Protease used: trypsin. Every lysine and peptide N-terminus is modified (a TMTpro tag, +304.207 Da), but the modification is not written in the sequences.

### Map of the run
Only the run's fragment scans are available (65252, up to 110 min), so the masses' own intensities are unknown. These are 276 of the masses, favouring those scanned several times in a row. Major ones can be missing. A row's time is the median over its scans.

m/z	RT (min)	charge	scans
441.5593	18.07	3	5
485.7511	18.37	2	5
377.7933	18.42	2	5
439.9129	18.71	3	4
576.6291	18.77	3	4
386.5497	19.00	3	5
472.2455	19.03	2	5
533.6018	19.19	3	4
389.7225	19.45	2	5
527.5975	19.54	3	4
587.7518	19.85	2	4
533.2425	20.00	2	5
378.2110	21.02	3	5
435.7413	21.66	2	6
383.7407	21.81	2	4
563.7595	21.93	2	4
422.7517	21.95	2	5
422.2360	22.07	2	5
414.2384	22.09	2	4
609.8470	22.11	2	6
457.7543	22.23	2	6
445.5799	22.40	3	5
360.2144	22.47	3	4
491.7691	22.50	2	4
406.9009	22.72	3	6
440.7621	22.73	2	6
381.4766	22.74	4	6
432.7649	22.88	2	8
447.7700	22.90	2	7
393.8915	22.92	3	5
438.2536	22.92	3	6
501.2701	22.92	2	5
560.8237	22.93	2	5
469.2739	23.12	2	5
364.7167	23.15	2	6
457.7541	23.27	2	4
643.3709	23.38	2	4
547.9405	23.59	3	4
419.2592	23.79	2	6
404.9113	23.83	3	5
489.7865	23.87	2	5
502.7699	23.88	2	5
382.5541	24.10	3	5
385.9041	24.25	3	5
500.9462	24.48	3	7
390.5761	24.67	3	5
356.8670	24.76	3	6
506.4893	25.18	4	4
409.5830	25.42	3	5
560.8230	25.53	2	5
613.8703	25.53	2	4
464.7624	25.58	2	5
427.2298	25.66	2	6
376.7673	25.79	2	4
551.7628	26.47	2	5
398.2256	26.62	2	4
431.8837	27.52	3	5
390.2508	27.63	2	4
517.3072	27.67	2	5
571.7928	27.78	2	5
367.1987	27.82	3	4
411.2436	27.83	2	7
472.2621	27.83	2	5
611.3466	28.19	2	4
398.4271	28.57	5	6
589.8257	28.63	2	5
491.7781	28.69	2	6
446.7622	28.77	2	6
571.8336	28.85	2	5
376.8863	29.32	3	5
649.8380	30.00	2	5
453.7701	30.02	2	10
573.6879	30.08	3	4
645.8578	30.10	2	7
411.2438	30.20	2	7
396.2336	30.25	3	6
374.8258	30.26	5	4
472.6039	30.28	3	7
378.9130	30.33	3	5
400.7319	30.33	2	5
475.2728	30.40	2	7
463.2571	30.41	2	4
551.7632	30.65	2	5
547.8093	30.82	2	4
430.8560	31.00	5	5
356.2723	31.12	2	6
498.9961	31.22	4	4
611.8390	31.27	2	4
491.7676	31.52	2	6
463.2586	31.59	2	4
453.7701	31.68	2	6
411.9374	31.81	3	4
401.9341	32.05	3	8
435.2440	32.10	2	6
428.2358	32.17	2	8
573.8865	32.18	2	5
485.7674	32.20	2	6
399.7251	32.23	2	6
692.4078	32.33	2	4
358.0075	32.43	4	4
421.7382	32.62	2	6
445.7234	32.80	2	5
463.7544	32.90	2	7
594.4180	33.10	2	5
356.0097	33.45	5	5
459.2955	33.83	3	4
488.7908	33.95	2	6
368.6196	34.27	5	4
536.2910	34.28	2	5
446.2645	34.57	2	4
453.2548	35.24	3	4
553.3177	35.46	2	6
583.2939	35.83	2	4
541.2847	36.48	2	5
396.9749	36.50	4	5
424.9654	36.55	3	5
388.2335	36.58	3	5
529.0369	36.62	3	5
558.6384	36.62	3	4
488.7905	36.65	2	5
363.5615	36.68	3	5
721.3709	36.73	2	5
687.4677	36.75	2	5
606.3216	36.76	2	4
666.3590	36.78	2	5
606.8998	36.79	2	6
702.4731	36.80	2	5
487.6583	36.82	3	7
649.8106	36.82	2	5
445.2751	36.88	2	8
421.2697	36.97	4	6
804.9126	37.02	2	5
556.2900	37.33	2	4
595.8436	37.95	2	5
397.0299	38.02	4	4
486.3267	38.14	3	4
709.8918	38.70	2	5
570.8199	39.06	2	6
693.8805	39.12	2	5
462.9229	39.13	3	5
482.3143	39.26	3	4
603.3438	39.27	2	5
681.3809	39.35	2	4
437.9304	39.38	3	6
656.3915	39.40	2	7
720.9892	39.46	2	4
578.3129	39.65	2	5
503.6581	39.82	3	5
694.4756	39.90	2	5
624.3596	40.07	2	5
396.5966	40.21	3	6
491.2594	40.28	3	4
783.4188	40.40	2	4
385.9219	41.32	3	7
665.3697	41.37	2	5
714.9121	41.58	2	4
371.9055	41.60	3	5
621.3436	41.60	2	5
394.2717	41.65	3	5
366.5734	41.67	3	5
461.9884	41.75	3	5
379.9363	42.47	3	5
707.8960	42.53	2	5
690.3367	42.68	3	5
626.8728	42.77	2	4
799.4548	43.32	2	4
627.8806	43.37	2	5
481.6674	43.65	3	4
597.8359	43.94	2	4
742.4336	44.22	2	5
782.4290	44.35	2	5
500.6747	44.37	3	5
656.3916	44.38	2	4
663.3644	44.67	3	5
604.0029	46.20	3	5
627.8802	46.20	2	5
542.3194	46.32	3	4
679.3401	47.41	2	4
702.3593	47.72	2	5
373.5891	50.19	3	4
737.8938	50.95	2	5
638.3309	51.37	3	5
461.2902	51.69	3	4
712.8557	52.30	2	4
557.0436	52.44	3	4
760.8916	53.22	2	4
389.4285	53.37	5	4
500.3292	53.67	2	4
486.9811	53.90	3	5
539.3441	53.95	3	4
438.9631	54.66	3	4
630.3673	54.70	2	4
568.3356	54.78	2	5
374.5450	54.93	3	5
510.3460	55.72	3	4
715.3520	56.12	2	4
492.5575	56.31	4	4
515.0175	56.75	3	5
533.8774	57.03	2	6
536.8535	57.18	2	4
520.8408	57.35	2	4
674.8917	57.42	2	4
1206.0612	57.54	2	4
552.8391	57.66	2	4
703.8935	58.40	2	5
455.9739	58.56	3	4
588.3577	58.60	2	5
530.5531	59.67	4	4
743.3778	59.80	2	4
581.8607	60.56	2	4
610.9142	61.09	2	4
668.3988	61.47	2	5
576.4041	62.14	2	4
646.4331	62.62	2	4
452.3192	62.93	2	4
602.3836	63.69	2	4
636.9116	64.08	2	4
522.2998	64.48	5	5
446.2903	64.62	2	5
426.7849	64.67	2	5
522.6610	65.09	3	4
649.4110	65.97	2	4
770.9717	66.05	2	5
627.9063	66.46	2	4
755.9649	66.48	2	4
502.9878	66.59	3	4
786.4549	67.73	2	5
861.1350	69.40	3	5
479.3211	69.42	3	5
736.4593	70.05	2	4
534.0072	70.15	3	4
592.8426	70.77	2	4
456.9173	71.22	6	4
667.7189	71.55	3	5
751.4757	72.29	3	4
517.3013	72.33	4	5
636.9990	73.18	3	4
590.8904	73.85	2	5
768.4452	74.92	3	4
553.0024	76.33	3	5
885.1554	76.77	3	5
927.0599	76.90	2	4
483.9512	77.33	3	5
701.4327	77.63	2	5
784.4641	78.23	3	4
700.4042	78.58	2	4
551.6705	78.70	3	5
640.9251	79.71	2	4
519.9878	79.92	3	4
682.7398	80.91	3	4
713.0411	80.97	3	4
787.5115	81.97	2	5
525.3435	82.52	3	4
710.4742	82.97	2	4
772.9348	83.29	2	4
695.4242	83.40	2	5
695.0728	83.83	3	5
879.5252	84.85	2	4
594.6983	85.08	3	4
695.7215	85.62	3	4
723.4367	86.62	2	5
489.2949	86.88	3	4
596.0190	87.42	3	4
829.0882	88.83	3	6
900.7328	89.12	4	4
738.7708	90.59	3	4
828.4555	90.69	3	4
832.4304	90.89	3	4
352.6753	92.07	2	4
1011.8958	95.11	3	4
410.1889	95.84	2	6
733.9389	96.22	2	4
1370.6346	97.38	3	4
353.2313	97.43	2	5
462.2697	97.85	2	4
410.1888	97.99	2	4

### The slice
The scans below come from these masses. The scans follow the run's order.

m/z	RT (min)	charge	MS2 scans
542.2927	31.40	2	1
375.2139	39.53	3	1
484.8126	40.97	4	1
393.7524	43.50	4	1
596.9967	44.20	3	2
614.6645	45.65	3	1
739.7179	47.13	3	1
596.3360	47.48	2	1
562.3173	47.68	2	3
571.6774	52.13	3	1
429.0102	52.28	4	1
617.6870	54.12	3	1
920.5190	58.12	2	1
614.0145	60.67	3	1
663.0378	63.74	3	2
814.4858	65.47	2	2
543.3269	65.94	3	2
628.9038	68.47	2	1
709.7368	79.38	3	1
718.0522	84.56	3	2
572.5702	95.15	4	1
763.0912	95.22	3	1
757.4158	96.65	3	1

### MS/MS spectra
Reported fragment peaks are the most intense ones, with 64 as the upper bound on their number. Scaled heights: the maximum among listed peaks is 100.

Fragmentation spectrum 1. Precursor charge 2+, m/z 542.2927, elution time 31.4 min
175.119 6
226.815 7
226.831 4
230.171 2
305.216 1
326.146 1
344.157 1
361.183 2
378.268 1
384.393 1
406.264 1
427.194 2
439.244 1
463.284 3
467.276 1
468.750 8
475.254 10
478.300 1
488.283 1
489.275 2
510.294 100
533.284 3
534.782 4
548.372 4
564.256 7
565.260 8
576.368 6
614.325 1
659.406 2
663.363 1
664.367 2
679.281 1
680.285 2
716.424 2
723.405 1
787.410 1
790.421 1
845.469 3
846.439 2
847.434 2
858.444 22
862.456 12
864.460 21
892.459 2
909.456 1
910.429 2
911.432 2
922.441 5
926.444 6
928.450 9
Peptide: TGLM[+15.9949]GER
Conf.: 90%
Peak labels: 175.119: y1, 305.216: cleaved tag, 344.157: y3-17, 361.183: y3, 378.268: a1, 406.264: b1, 463.284: b2, 510.294: precursor-64^2, 533.284: precursor-18^2, 548.372: a3, 576.368: b3, 614.325: y6-64, 659.406: b4-64, 716.424: b5-64, 723.405: b4, 845.469: b6-64, 909.456: b6

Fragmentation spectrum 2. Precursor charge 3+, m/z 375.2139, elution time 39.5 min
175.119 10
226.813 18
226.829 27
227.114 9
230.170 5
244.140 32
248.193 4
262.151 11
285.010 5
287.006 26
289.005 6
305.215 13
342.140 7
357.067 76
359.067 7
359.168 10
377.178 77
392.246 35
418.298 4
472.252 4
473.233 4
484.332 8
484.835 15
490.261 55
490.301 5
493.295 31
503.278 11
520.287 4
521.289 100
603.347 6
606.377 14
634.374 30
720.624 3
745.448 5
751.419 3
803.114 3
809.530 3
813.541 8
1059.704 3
Peptide: SELLDSR
Conf.: 99%
Peak labels: 175.119: y1, 244.140: y2-18, 262.151: y2, 305.215: cleaved tag, 359.168: y3-18, 377.178: y3, 392.246: b1, 472.252: y4-18, 473.233: y4-17, 490.261: y4, 493.295: a2, 503.278: b2-18, 521.289: b2, 603.347: y5, 606.377: a3, 634.374: b3

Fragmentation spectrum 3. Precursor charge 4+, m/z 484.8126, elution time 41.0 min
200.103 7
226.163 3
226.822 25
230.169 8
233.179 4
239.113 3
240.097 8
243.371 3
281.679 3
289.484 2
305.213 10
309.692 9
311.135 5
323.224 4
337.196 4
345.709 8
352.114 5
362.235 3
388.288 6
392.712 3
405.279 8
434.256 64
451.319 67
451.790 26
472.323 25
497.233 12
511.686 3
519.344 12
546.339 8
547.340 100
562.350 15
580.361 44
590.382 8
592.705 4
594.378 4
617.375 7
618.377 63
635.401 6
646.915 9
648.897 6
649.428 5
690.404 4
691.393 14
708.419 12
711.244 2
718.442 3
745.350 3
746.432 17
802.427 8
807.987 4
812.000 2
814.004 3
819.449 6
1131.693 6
Peptide: unidentified

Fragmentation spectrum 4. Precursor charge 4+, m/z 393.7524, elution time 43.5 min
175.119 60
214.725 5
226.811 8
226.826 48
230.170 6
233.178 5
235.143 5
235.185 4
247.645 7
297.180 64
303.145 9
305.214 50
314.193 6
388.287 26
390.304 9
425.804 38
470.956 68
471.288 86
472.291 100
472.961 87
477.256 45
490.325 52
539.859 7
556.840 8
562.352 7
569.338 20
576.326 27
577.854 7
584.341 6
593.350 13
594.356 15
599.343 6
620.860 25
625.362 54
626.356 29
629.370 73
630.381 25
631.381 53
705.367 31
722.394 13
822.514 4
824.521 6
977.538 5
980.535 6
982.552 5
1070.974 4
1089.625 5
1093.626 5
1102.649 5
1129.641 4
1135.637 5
Peptide: LKEVYRR
Conf.: 99%
Peak labels: 175.119: y1, 247.645: y3^2, 297.180: y4^2, 305.214: cleaved tag, 314.193: y2-17, 390.304: a1, 425.804: b2^2, 477.256: y3-17, 490.325: b3^2, 539.859: b4^2, 569.338: y6-17^2, 576.326: y4-17, 577.854: y6^2, 593.350: y4, 705.367: y5-17, 722.394: y5

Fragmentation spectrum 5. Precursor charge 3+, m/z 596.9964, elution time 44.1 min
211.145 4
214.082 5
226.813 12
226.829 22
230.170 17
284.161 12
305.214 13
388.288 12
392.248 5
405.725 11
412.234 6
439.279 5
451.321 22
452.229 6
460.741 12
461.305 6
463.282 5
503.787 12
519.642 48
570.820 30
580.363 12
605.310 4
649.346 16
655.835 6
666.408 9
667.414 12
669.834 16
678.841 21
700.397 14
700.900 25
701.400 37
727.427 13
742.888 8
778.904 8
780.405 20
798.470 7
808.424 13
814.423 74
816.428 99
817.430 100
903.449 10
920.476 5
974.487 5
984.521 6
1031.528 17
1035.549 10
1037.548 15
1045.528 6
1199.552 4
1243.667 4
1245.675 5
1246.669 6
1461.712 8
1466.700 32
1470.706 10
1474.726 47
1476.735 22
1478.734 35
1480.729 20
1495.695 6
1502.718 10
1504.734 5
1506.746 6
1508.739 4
Peptide: SAADRDAAFEK
Conf.: 99%
Peak labels: 305.214: cleaved tag, 392.248: b1, 451.321: y1, 452.229: b6-17^2, 460.741: b6^2, 463.282: b2, 570.820: y7^2, 580.363: y2, 605.310: b9^2, 649.346: b4, 669.834: b10^2, 727.427: y3, 798.470: y4, 903.449: b6-17, 920.476: b6, 974.487: b7-17, 984.521: y6, 1045.528: b8-17

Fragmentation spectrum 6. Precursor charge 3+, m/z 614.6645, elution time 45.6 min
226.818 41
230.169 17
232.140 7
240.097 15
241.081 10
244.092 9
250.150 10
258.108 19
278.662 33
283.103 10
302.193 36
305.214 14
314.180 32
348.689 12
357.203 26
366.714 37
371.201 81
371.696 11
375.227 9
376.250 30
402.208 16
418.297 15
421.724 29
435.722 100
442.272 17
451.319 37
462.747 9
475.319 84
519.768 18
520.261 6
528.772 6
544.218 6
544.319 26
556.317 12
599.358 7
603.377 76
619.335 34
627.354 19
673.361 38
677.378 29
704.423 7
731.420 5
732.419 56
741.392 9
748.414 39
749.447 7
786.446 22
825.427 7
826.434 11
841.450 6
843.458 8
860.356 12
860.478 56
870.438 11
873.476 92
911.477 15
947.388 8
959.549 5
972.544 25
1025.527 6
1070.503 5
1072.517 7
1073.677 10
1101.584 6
Peptide: HGGANEVSLEIQQR
Conf.: 99%
Peak labels: 250.150: b2^2, 278.662: b3^2, 305.214: cleaved tag, 314.180: b4^2, 371.201: b5^2, 435.722: b6^2, 442.272: b1, 519.768: b8-18^2, 520.261: b8-17^2, 528.772: b8^2, 544.319: y4, 556.317: b3, 599.358: a4, 627.354: b4, 673.361: y5, 741.392: b5, 786.446: y6, 825.427: b13-18^2, 870.438: b6, 873.476: y7, 972.544: y8, 1101.584: y9

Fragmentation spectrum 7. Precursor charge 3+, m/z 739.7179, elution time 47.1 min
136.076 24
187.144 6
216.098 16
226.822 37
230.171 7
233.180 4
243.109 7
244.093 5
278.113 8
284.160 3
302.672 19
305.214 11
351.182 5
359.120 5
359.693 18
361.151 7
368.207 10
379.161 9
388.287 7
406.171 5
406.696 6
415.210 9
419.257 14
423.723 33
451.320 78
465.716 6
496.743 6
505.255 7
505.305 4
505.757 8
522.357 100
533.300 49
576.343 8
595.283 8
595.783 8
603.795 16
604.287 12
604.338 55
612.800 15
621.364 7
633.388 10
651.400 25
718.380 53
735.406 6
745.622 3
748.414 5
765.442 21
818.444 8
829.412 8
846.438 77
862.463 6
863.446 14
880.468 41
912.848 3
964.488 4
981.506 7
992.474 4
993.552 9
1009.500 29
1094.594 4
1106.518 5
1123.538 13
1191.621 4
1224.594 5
Peptide: NNANQYNTLDNEAK
Conf.: 99%
Peak labels: 136.076: imm Y, 216.098: internal NT, 243.109: internal NQ, 244.093: internal NE, 278.113: internal YN, 305.214: cleaved tag, 359.120: internal DNE, 361.151: internal YNT-18, 379.161: internal YNT, 406.171: internal NQY, 419.257: b1, 451.320: y1, 505.305: a2, 522.357: y2, 533.300: b2, 576.343: a3, 604.338: b3, 633.388: y3-18, 651.400: y3, 718.380: b4, 748.414: y4-17, 765.442: y4, 818.444: a5, 829.412: b5-17, 846.438: b5, 862.463: y5-18, 863.446: y5-17, 880.468: y5, 981.506: a6, 992.474: b6-17, 993.552: y6, 1009.500: b6, 1094.594: y7, 1106.518: b7-17, 1123.538: b7, 1191.621: y8-17, 1224.594: b8

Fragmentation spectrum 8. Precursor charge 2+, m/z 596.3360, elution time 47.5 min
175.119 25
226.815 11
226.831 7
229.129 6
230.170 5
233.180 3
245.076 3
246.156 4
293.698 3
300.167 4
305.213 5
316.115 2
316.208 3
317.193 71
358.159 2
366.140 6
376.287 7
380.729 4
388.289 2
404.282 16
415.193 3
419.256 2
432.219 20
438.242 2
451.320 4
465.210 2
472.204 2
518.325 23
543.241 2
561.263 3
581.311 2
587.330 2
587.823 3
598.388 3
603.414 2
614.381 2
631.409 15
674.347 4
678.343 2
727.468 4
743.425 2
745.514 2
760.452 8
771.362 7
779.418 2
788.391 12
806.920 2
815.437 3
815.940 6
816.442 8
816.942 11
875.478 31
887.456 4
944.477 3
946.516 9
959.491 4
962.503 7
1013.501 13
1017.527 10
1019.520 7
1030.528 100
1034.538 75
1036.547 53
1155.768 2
Peptide: VNIEDAAR
Conf.: 99%
Peak labels: 175.119: y1, 229.129: y2-17, 245.076: internal ED, 246.156: y2, 300.167: y3-17, 305.213: cleaved tag, 316.115: internal EDA, 317.193: y3, 358.159: internal IED, 376.287: a1, 404.282: b1, 415.193: y4-17, 432.219: y4, 472.204: internal NIED, 518.325: b2, 561.263: y5, 587.330: precursor-18^2, 587.823: precursor-17^2, 603.414: a3, 614.381: b3-17, 631.409: b3, 674.347: y6, 743.425: b4-17, 760.452: b4, 771.362: y7-17, 788.391: y7, 875.478: b5, 946.516: b6

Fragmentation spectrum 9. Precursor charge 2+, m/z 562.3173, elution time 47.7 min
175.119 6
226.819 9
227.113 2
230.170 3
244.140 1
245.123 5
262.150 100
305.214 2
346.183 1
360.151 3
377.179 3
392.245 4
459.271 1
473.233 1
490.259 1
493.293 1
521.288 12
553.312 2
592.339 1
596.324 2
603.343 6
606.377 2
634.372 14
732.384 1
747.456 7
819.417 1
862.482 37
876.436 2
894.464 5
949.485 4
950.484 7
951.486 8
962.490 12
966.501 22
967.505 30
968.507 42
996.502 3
Same neutral mass as scan 2, in a different charge state, but 8 min later. Recurring here: that scan's b1, b2, b3, y1, y2, y3, y4 and y5.
Peptide: SELLDSR
Conf.: 99%
Peak labels: 175.119: y1, 244.140: y2-18, 245.123: y2-17, 262.150: y2, 305.214: cleaved tag, 360.151: y3-17, 377.179: y3, 392.245: b1, 473.233: y4-17, 490.259: y4, 493.293: a2, 521.288: b2, 553.312: precursor-18^2, 603.343: y5, 606.377: a3, 634.372: b3, 732.384: y6, 747.456: b4, 862.482: b5

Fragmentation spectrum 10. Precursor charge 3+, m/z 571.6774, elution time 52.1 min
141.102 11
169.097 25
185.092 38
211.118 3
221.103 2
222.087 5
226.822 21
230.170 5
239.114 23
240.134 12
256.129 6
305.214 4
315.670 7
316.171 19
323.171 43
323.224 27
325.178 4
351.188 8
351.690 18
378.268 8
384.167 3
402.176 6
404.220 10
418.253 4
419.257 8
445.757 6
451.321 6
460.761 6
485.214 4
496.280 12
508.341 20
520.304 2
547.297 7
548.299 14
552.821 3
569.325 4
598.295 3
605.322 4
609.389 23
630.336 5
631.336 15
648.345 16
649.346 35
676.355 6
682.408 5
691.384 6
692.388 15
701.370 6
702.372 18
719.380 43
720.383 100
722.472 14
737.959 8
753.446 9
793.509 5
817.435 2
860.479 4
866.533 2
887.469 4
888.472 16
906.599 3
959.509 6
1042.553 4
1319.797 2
Peptide: THYTLALTGK
Conf.: 90%
Peak labels: 305.214: cleaved tag, 378.268: a1, 404.220: b4^2, 451.321: y1, 460.761: b5^2, 496.280: b6^2, 508.341: y2, 552.821: b7^2, 609.389: y3, 722.472: y4, 793.509: y5, 906.599: y6

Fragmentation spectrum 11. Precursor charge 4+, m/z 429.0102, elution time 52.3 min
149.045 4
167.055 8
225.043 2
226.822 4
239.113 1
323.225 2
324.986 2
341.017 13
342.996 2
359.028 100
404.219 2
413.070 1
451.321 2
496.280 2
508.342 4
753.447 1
Same neutral mass as scan 10, at another charge and at about the same time. Recurring here: that scan's b4^2, b6^2, y1 and y2.
Peptide: THYTLALTGK
Conf.: 90%
Peak labels: 404.219: b4^2, 451.321: y1, 496.280: b6^2, 508.342: y2

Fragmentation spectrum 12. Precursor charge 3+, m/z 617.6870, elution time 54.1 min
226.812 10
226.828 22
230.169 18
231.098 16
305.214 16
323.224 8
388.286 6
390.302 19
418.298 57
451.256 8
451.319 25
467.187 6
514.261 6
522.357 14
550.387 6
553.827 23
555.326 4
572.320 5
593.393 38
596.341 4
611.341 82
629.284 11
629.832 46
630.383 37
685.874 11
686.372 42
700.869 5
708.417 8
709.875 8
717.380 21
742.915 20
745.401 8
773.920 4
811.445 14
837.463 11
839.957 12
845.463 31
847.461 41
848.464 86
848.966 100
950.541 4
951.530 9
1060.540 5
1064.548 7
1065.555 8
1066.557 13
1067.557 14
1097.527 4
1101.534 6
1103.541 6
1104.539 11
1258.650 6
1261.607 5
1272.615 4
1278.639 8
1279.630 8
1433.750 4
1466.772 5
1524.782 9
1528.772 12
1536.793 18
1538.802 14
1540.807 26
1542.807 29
Peptide: IPDDRIEDAAK
Conf.: 99%
Peak labels: 305.214: cleaved tag, 390.302: a1, 418.298: b1, 451.256: b5^2, 451.319: y1, 514.261: internal DRIE, 522.357: y2, 553.827: y7^2, 572.320: b7^2, 593.393: y3, 611.341: y8^2, 629.832: b8^2, 630.383: b3, 700.869: b10^2, 708.417: y4, 717.380: y10^2, 745.401: b4, 837.463: y5, 950.541: y6, 1258.650: b8, 1433.750: y10

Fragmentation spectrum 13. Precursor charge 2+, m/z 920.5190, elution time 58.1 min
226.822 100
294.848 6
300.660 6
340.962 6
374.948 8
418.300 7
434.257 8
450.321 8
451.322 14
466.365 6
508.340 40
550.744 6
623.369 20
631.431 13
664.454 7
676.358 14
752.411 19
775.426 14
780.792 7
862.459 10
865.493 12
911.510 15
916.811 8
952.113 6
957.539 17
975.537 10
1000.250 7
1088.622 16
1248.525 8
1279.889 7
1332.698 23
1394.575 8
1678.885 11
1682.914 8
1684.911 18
Peptide: EGANVSIIEN[+0.9840]GK
Conf.: 99%
Peak labels: 434.257: b1, 451.322: y1, 508.340: y2, 623.369: y3, 676.358: b4, 752.411: y4, 775.426: b5, 862.459: b6, 865.493: y5, 911.510: precursor-18^2, 957.539: b7-18, 975.537: b7, 1088.622: b8, 1332.698: b10

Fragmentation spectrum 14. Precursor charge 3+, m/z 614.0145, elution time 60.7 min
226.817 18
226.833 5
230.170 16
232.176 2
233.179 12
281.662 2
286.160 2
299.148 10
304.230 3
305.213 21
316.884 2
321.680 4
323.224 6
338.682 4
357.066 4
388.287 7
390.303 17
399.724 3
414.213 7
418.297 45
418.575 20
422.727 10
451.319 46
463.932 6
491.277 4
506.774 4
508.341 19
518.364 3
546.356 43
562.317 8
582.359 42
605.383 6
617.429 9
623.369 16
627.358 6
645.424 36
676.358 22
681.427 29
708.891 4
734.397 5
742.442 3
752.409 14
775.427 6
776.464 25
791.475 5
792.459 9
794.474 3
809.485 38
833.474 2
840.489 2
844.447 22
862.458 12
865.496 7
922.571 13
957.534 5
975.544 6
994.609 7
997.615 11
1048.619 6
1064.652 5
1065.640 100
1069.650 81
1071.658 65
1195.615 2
The same neutral mass as scan 13, at another charge, but 3 min later. The peaks in common include scan 13's b5, b6, b7, y1, y2, y3, y4 and y5.
Peptide: EGANVSIIEN[+0.9840]GK
Conf.: 99%
Peak labels: 305.213: cleaved tag, 451.319: y1, 491.277: b2, 508.341: y2, 562.317: b3, 623.369: y3, 676.358: b4, 734.397: y4-18, 752.409: y4, 775.427: b5, 844.447: b6-18, 862.458: b6, 865.496: y5, 957.534: b7-18, 975.544: b7

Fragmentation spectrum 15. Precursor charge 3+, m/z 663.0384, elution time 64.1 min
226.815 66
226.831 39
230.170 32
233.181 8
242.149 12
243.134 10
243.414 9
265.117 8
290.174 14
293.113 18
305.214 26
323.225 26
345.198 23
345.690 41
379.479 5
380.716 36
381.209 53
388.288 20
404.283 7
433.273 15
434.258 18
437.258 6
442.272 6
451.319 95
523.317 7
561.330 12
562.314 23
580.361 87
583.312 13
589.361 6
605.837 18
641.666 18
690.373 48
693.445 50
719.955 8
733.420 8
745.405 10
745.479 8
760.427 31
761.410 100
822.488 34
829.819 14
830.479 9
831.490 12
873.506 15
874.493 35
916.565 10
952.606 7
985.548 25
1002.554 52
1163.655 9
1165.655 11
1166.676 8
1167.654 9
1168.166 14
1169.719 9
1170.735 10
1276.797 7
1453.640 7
Peptide: QQ[+0.9840]QALQYELEK
Conf.: 45%
Alternatives: Q[+0.9840]QQALQYELEK (prob. 35%); QQQ[+0.9840]ALQYELEK (prob. 20%)
Same sequence; the site is what is uncertain.
Peak labels (top candidate): 242.149: internal LQ, 243.134: internal EL, 265.117: internal YE-28, 293.113: internal YE, 305.214: cleaved tag, 433.273: b1, 451.319: y1, 562.314: b2, 580.361: y2, 690.373: b3, 693.445: y3, 733.420: a4, 761.410: b4, 822.488: y4, 874.493: b5, 985.548: y5, 1002.554: b6

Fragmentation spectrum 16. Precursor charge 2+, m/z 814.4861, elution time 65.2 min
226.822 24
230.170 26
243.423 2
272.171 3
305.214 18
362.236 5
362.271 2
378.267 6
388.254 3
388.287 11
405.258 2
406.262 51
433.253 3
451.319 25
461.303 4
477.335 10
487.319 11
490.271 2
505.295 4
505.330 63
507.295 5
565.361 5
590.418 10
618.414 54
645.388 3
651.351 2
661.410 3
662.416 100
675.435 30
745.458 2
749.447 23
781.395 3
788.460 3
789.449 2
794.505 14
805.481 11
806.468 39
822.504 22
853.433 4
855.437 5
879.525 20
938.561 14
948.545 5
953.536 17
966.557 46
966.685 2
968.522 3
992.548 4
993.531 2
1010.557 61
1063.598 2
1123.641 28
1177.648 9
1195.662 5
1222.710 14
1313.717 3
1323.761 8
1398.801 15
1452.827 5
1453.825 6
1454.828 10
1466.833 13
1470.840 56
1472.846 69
Peptide: TVIGFGSPNK
Conf.: 99%
Peak labels: 305.214: cleaved tag, 378.267: a1, 406.262: b1, 451.319: y1, 477.335: a2, 487.319: b2-18, 505.330: b2, 565.361: y2, 590.418: a3, 618.414: b3, 645.388: y3-17, 662.416: y3, 675.435: b4, 749.447: y4, 788.460: y5-18, 789.449: y5-17, 794.505: a5, 805.481: precursor-18^2, 806.468: y5, 822.504: b5, 879.525: b6, 938.561: a7, 948.545: b7-18, 953.536: y6, 966.557: b7, 992.548: y7-18, 993.531: y7-17, 1010.557: y7, 1123.641: y8, 1177.648: b9, 1222.710: y9

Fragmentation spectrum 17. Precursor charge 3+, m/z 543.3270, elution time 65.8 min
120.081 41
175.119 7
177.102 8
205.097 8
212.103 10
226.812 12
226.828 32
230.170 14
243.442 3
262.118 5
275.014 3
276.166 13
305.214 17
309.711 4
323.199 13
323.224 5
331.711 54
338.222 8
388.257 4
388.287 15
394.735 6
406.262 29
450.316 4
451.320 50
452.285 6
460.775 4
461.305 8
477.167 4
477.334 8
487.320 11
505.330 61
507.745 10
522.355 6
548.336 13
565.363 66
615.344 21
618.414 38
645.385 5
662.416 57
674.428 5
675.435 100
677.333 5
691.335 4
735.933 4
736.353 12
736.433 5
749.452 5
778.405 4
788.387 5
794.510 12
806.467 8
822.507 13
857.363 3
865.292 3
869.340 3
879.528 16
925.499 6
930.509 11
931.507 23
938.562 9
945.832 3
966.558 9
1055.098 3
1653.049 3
The same neutral mass as scan 16, at another charge. Shared peaks include that scan's b5, b6, b7, y1, y2, y3, y4 and y5.
Peptide: TVIGFGSPNK
Conf.: 99%
Peak labels: 120.081: imm F, 177.102: internal GF-28, 205.097: internal GF, 212.103: internal PN, 262.118: internal GFG, 305.214: cleaved tag, 323.199: y3-17^2, 331.711: y3^2, 394.735: y5-18^2, 406.262: b1, 451.320: y1, 477.334: a2, 487.320: b2-18, 505.330: b2, 548.336: y2-17, 565.363: y2, 618.414: b3, 645.385: y3-17, 662.416: y3, 675.435: b4, 749.452: y4, 794.510: a5, 806.467: y5, 822.507: b5, 879.528: b6, 938.562: a7, 966.558: b7

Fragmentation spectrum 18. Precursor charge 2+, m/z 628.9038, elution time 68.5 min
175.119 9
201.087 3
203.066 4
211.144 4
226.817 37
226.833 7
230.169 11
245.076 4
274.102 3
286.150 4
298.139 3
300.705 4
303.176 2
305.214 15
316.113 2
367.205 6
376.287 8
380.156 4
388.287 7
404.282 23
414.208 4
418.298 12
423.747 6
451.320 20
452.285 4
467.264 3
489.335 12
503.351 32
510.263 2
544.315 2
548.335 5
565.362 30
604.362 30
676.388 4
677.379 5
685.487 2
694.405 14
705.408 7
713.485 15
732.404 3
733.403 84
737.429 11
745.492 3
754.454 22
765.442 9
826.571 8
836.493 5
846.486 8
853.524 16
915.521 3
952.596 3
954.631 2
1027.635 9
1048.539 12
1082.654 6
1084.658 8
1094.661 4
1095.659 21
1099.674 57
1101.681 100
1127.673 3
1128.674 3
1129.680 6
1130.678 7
Peptide: VVPLLQQR
Conf.: 99%
Peak labels: 175.119: y1, 286.150: y2-17, 303.176: y2, 305.214: cleaved tag, 376.287: a1, 404.282: b1, 414.208: y3-17, 452.285: internal PLLQ, 503.351: b2, 544.315: y4, 685.487: a4, 713.485: b4, 737.429: y6-17, 754.454: y6, 826.571: b5, 836.493: y7-17, 853.524: y7, 954.631: b6

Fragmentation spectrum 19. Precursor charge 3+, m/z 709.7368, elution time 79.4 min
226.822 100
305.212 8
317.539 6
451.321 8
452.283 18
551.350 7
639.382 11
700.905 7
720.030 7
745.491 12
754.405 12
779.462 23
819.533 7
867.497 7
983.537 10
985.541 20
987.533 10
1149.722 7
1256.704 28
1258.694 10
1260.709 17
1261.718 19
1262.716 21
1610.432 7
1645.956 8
Peptide: no peptide assigned

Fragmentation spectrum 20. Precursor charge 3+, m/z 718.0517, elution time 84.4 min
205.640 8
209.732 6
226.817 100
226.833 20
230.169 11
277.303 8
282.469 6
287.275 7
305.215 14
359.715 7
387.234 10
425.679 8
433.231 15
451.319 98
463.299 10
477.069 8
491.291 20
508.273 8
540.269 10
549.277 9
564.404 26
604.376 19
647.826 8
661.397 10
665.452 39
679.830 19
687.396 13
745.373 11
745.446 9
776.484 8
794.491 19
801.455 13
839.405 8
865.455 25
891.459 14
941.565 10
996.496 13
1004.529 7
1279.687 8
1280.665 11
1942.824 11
Peptide: WLGGM[+15.9949]MTNFETIK
Conf.: 99%
Peak labels: 305.215: cleaved tag, 451.319: y1, 463.299: a1, 491.291: b1, 564.404: y2, 604.376: b2, 661.397: b3, 665.452: y3, 776.484: y4-18, 794.491: y4, 801.455: b5-64, 865.455: b5, 941.565: y5, 996.496: b6

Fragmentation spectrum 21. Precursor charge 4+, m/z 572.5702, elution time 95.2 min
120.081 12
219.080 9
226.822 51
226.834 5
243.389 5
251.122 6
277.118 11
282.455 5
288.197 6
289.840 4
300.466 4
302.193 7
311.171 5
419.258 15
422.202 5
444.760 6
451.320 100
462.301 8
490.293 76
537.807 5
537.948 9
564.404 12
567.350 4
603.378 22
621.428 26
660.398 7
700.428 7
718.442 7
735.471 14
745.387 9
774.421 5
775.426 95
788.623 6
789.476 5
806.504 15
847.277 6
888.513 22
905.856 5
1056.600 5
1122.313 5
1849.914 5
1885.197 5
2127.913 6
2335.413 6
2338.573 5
Peptide: NAIGDIVSMFEANGLK
Conf.: 99%
Peak labels: 120.081: imm F, 219.080: internal SM, 277.118: internal FE, 419.258: b1, 451.320: y1, 462.301: a2, 490.293: b2, 564.404: y2, 603.378: b3, 621.428: y3, 660.398: b4, 718.442: y4-17, 735.471: y4, 775.426: b5, 789.476: y5-17, 806.504: y5, 888.513: b6, 1056.600: b8-18

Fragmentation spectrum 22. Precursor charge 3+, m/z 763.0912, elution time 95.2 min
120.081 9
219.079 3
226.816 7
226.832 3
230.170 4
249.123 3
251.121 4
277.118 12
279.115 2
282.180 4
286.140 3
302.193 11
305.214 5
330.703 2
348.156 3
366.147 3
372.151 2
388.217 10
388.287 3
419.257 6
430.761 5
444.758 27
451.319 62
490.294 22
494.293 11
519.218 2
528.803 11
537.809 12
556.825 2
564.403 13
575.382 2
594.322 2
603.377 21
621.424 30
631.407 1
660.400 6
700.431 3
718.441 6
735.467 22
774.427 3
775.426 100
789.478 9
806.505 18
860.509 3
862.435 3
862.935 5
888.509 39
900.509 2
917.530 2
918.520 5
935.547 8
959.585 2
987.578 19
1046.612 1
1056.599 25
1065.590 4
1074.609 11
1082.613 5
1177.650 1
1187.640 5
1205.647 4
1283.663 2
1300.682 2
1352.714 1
The same neutral mass as scan 21, in a different charge state and at about the same time. The peaks in common include that scan's b4, b5, b6, y1, y2, y3, y4 and y5.
Peptide: NAIGDIVSMFEANGLK
Conf.: 99%
Peak labels: 120.081: imm F, 219.079: internal SM, 249.123: internal FE-28, 251.121: internal MF-28, 277.118: internal FE, 279.115: internal MF, 286.140: internal IGD, 305.214: cleaved tag, 348.156: internal FEA, 366.147: internal SMF, 372.151: internal EANG, 419.257: b1, 451.319: y1, 490.294: b2, 564.403: y2, 575.382: a3, 603.377: b3, 621.424: y3, 660.400: b4, 718.441: y4-17, 735.467: y4, 775.426: b5, 789.478: y5-17, 806.505: y5, 860.509: a6, 888.509: b6, 917.530: y6-18, 918.520: y6-17, 935.547: y6, 959.585: a7, 987.578: b7, 1046.612: a8, 1056.599: b8-18, 1065.590: y7-17, 1074.609: b8, 1082.613: y7, 1177.650: a9, 1187.640: b9-18, 1205.647: b9, 1283.663: y9-17, 1300.682: y9, 1352.714: b10

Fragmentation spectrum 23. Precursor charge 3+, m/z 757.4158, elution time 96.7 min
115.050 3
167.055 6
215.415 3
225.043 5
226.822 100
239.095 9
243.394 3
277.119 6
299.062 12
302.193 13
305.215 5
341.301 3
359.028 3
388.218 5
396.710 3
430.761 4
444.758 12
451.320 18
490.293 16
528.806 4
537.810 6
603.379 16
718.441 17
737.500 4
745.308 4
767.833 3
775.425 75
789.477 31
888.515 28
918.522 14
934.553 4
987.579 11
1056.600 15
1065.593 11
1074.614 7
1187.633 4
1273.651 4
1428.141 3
Relative to scan 21, this peptide measures about 17.03 Da lighter. Shared peaks include that scan's b2, b3, b5, b6 and y1. Moved by the same mass: that scan's y4 to 718.441, y5 to 789.477.
Peptide: NAIGDIVSMFEAN[-17.0265]GLK
Conf.: 70%
Alternatives: anything else (prob. 30%)
Peak labels: 277.119: internal FE, 305.215: cleaved tag, 451.320: y1, 490.293: b2, 603.379: b3, 718.441: y4, 775.425: b5, 789.477: y5, 888.515: b6, 918.522: y6, 987.579: b7, 1056.600: b8-18, 1065.593: y7, 1074.614: b8, 1187.633: b9-18

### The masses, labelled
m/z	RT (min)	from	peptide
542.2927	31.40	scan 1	TGLM[+15.9949]GER
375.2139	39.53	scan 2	SELLDSR
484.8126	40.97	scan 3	no label
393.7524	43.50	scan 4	LKEVYRR
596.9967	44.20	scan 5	SAADRDAAFEK
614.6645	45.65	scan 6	HGGANEVSLEIQQR
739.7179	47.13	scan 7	NNANQYNTLDNEAK
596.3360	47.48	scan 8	VNIEDAAR
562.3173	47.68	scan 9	SELLDSR
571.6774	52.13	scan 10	THYTLALTGK
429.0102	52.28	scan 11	THYTLALTGK
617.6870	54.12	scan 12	IPDDRIEDAAK
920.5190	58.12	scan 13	EGANVSIIEN[+0.9840]GK
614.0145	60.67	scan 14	EGANVSIIEN[+0.9840]GK
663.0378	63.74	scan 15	QQ[+0.9840]QALQYELEK (site uncertain)
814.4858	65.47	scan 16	TVIGFGSPNK
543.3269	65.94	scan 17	TVIGFGSPNK
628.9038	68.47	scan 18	VVPLLQQR
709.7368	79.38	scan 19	no label
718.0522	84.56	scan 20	WLGGM[+15.9949]MTNFETIK
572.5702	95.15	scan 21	NAIGDIVSMFEANGLK
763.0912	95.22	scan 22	NAIGDIVSMFEANGLK
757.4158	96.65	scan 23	NAIGDIVSMFEAN[-17.0265]GLK (uncertain)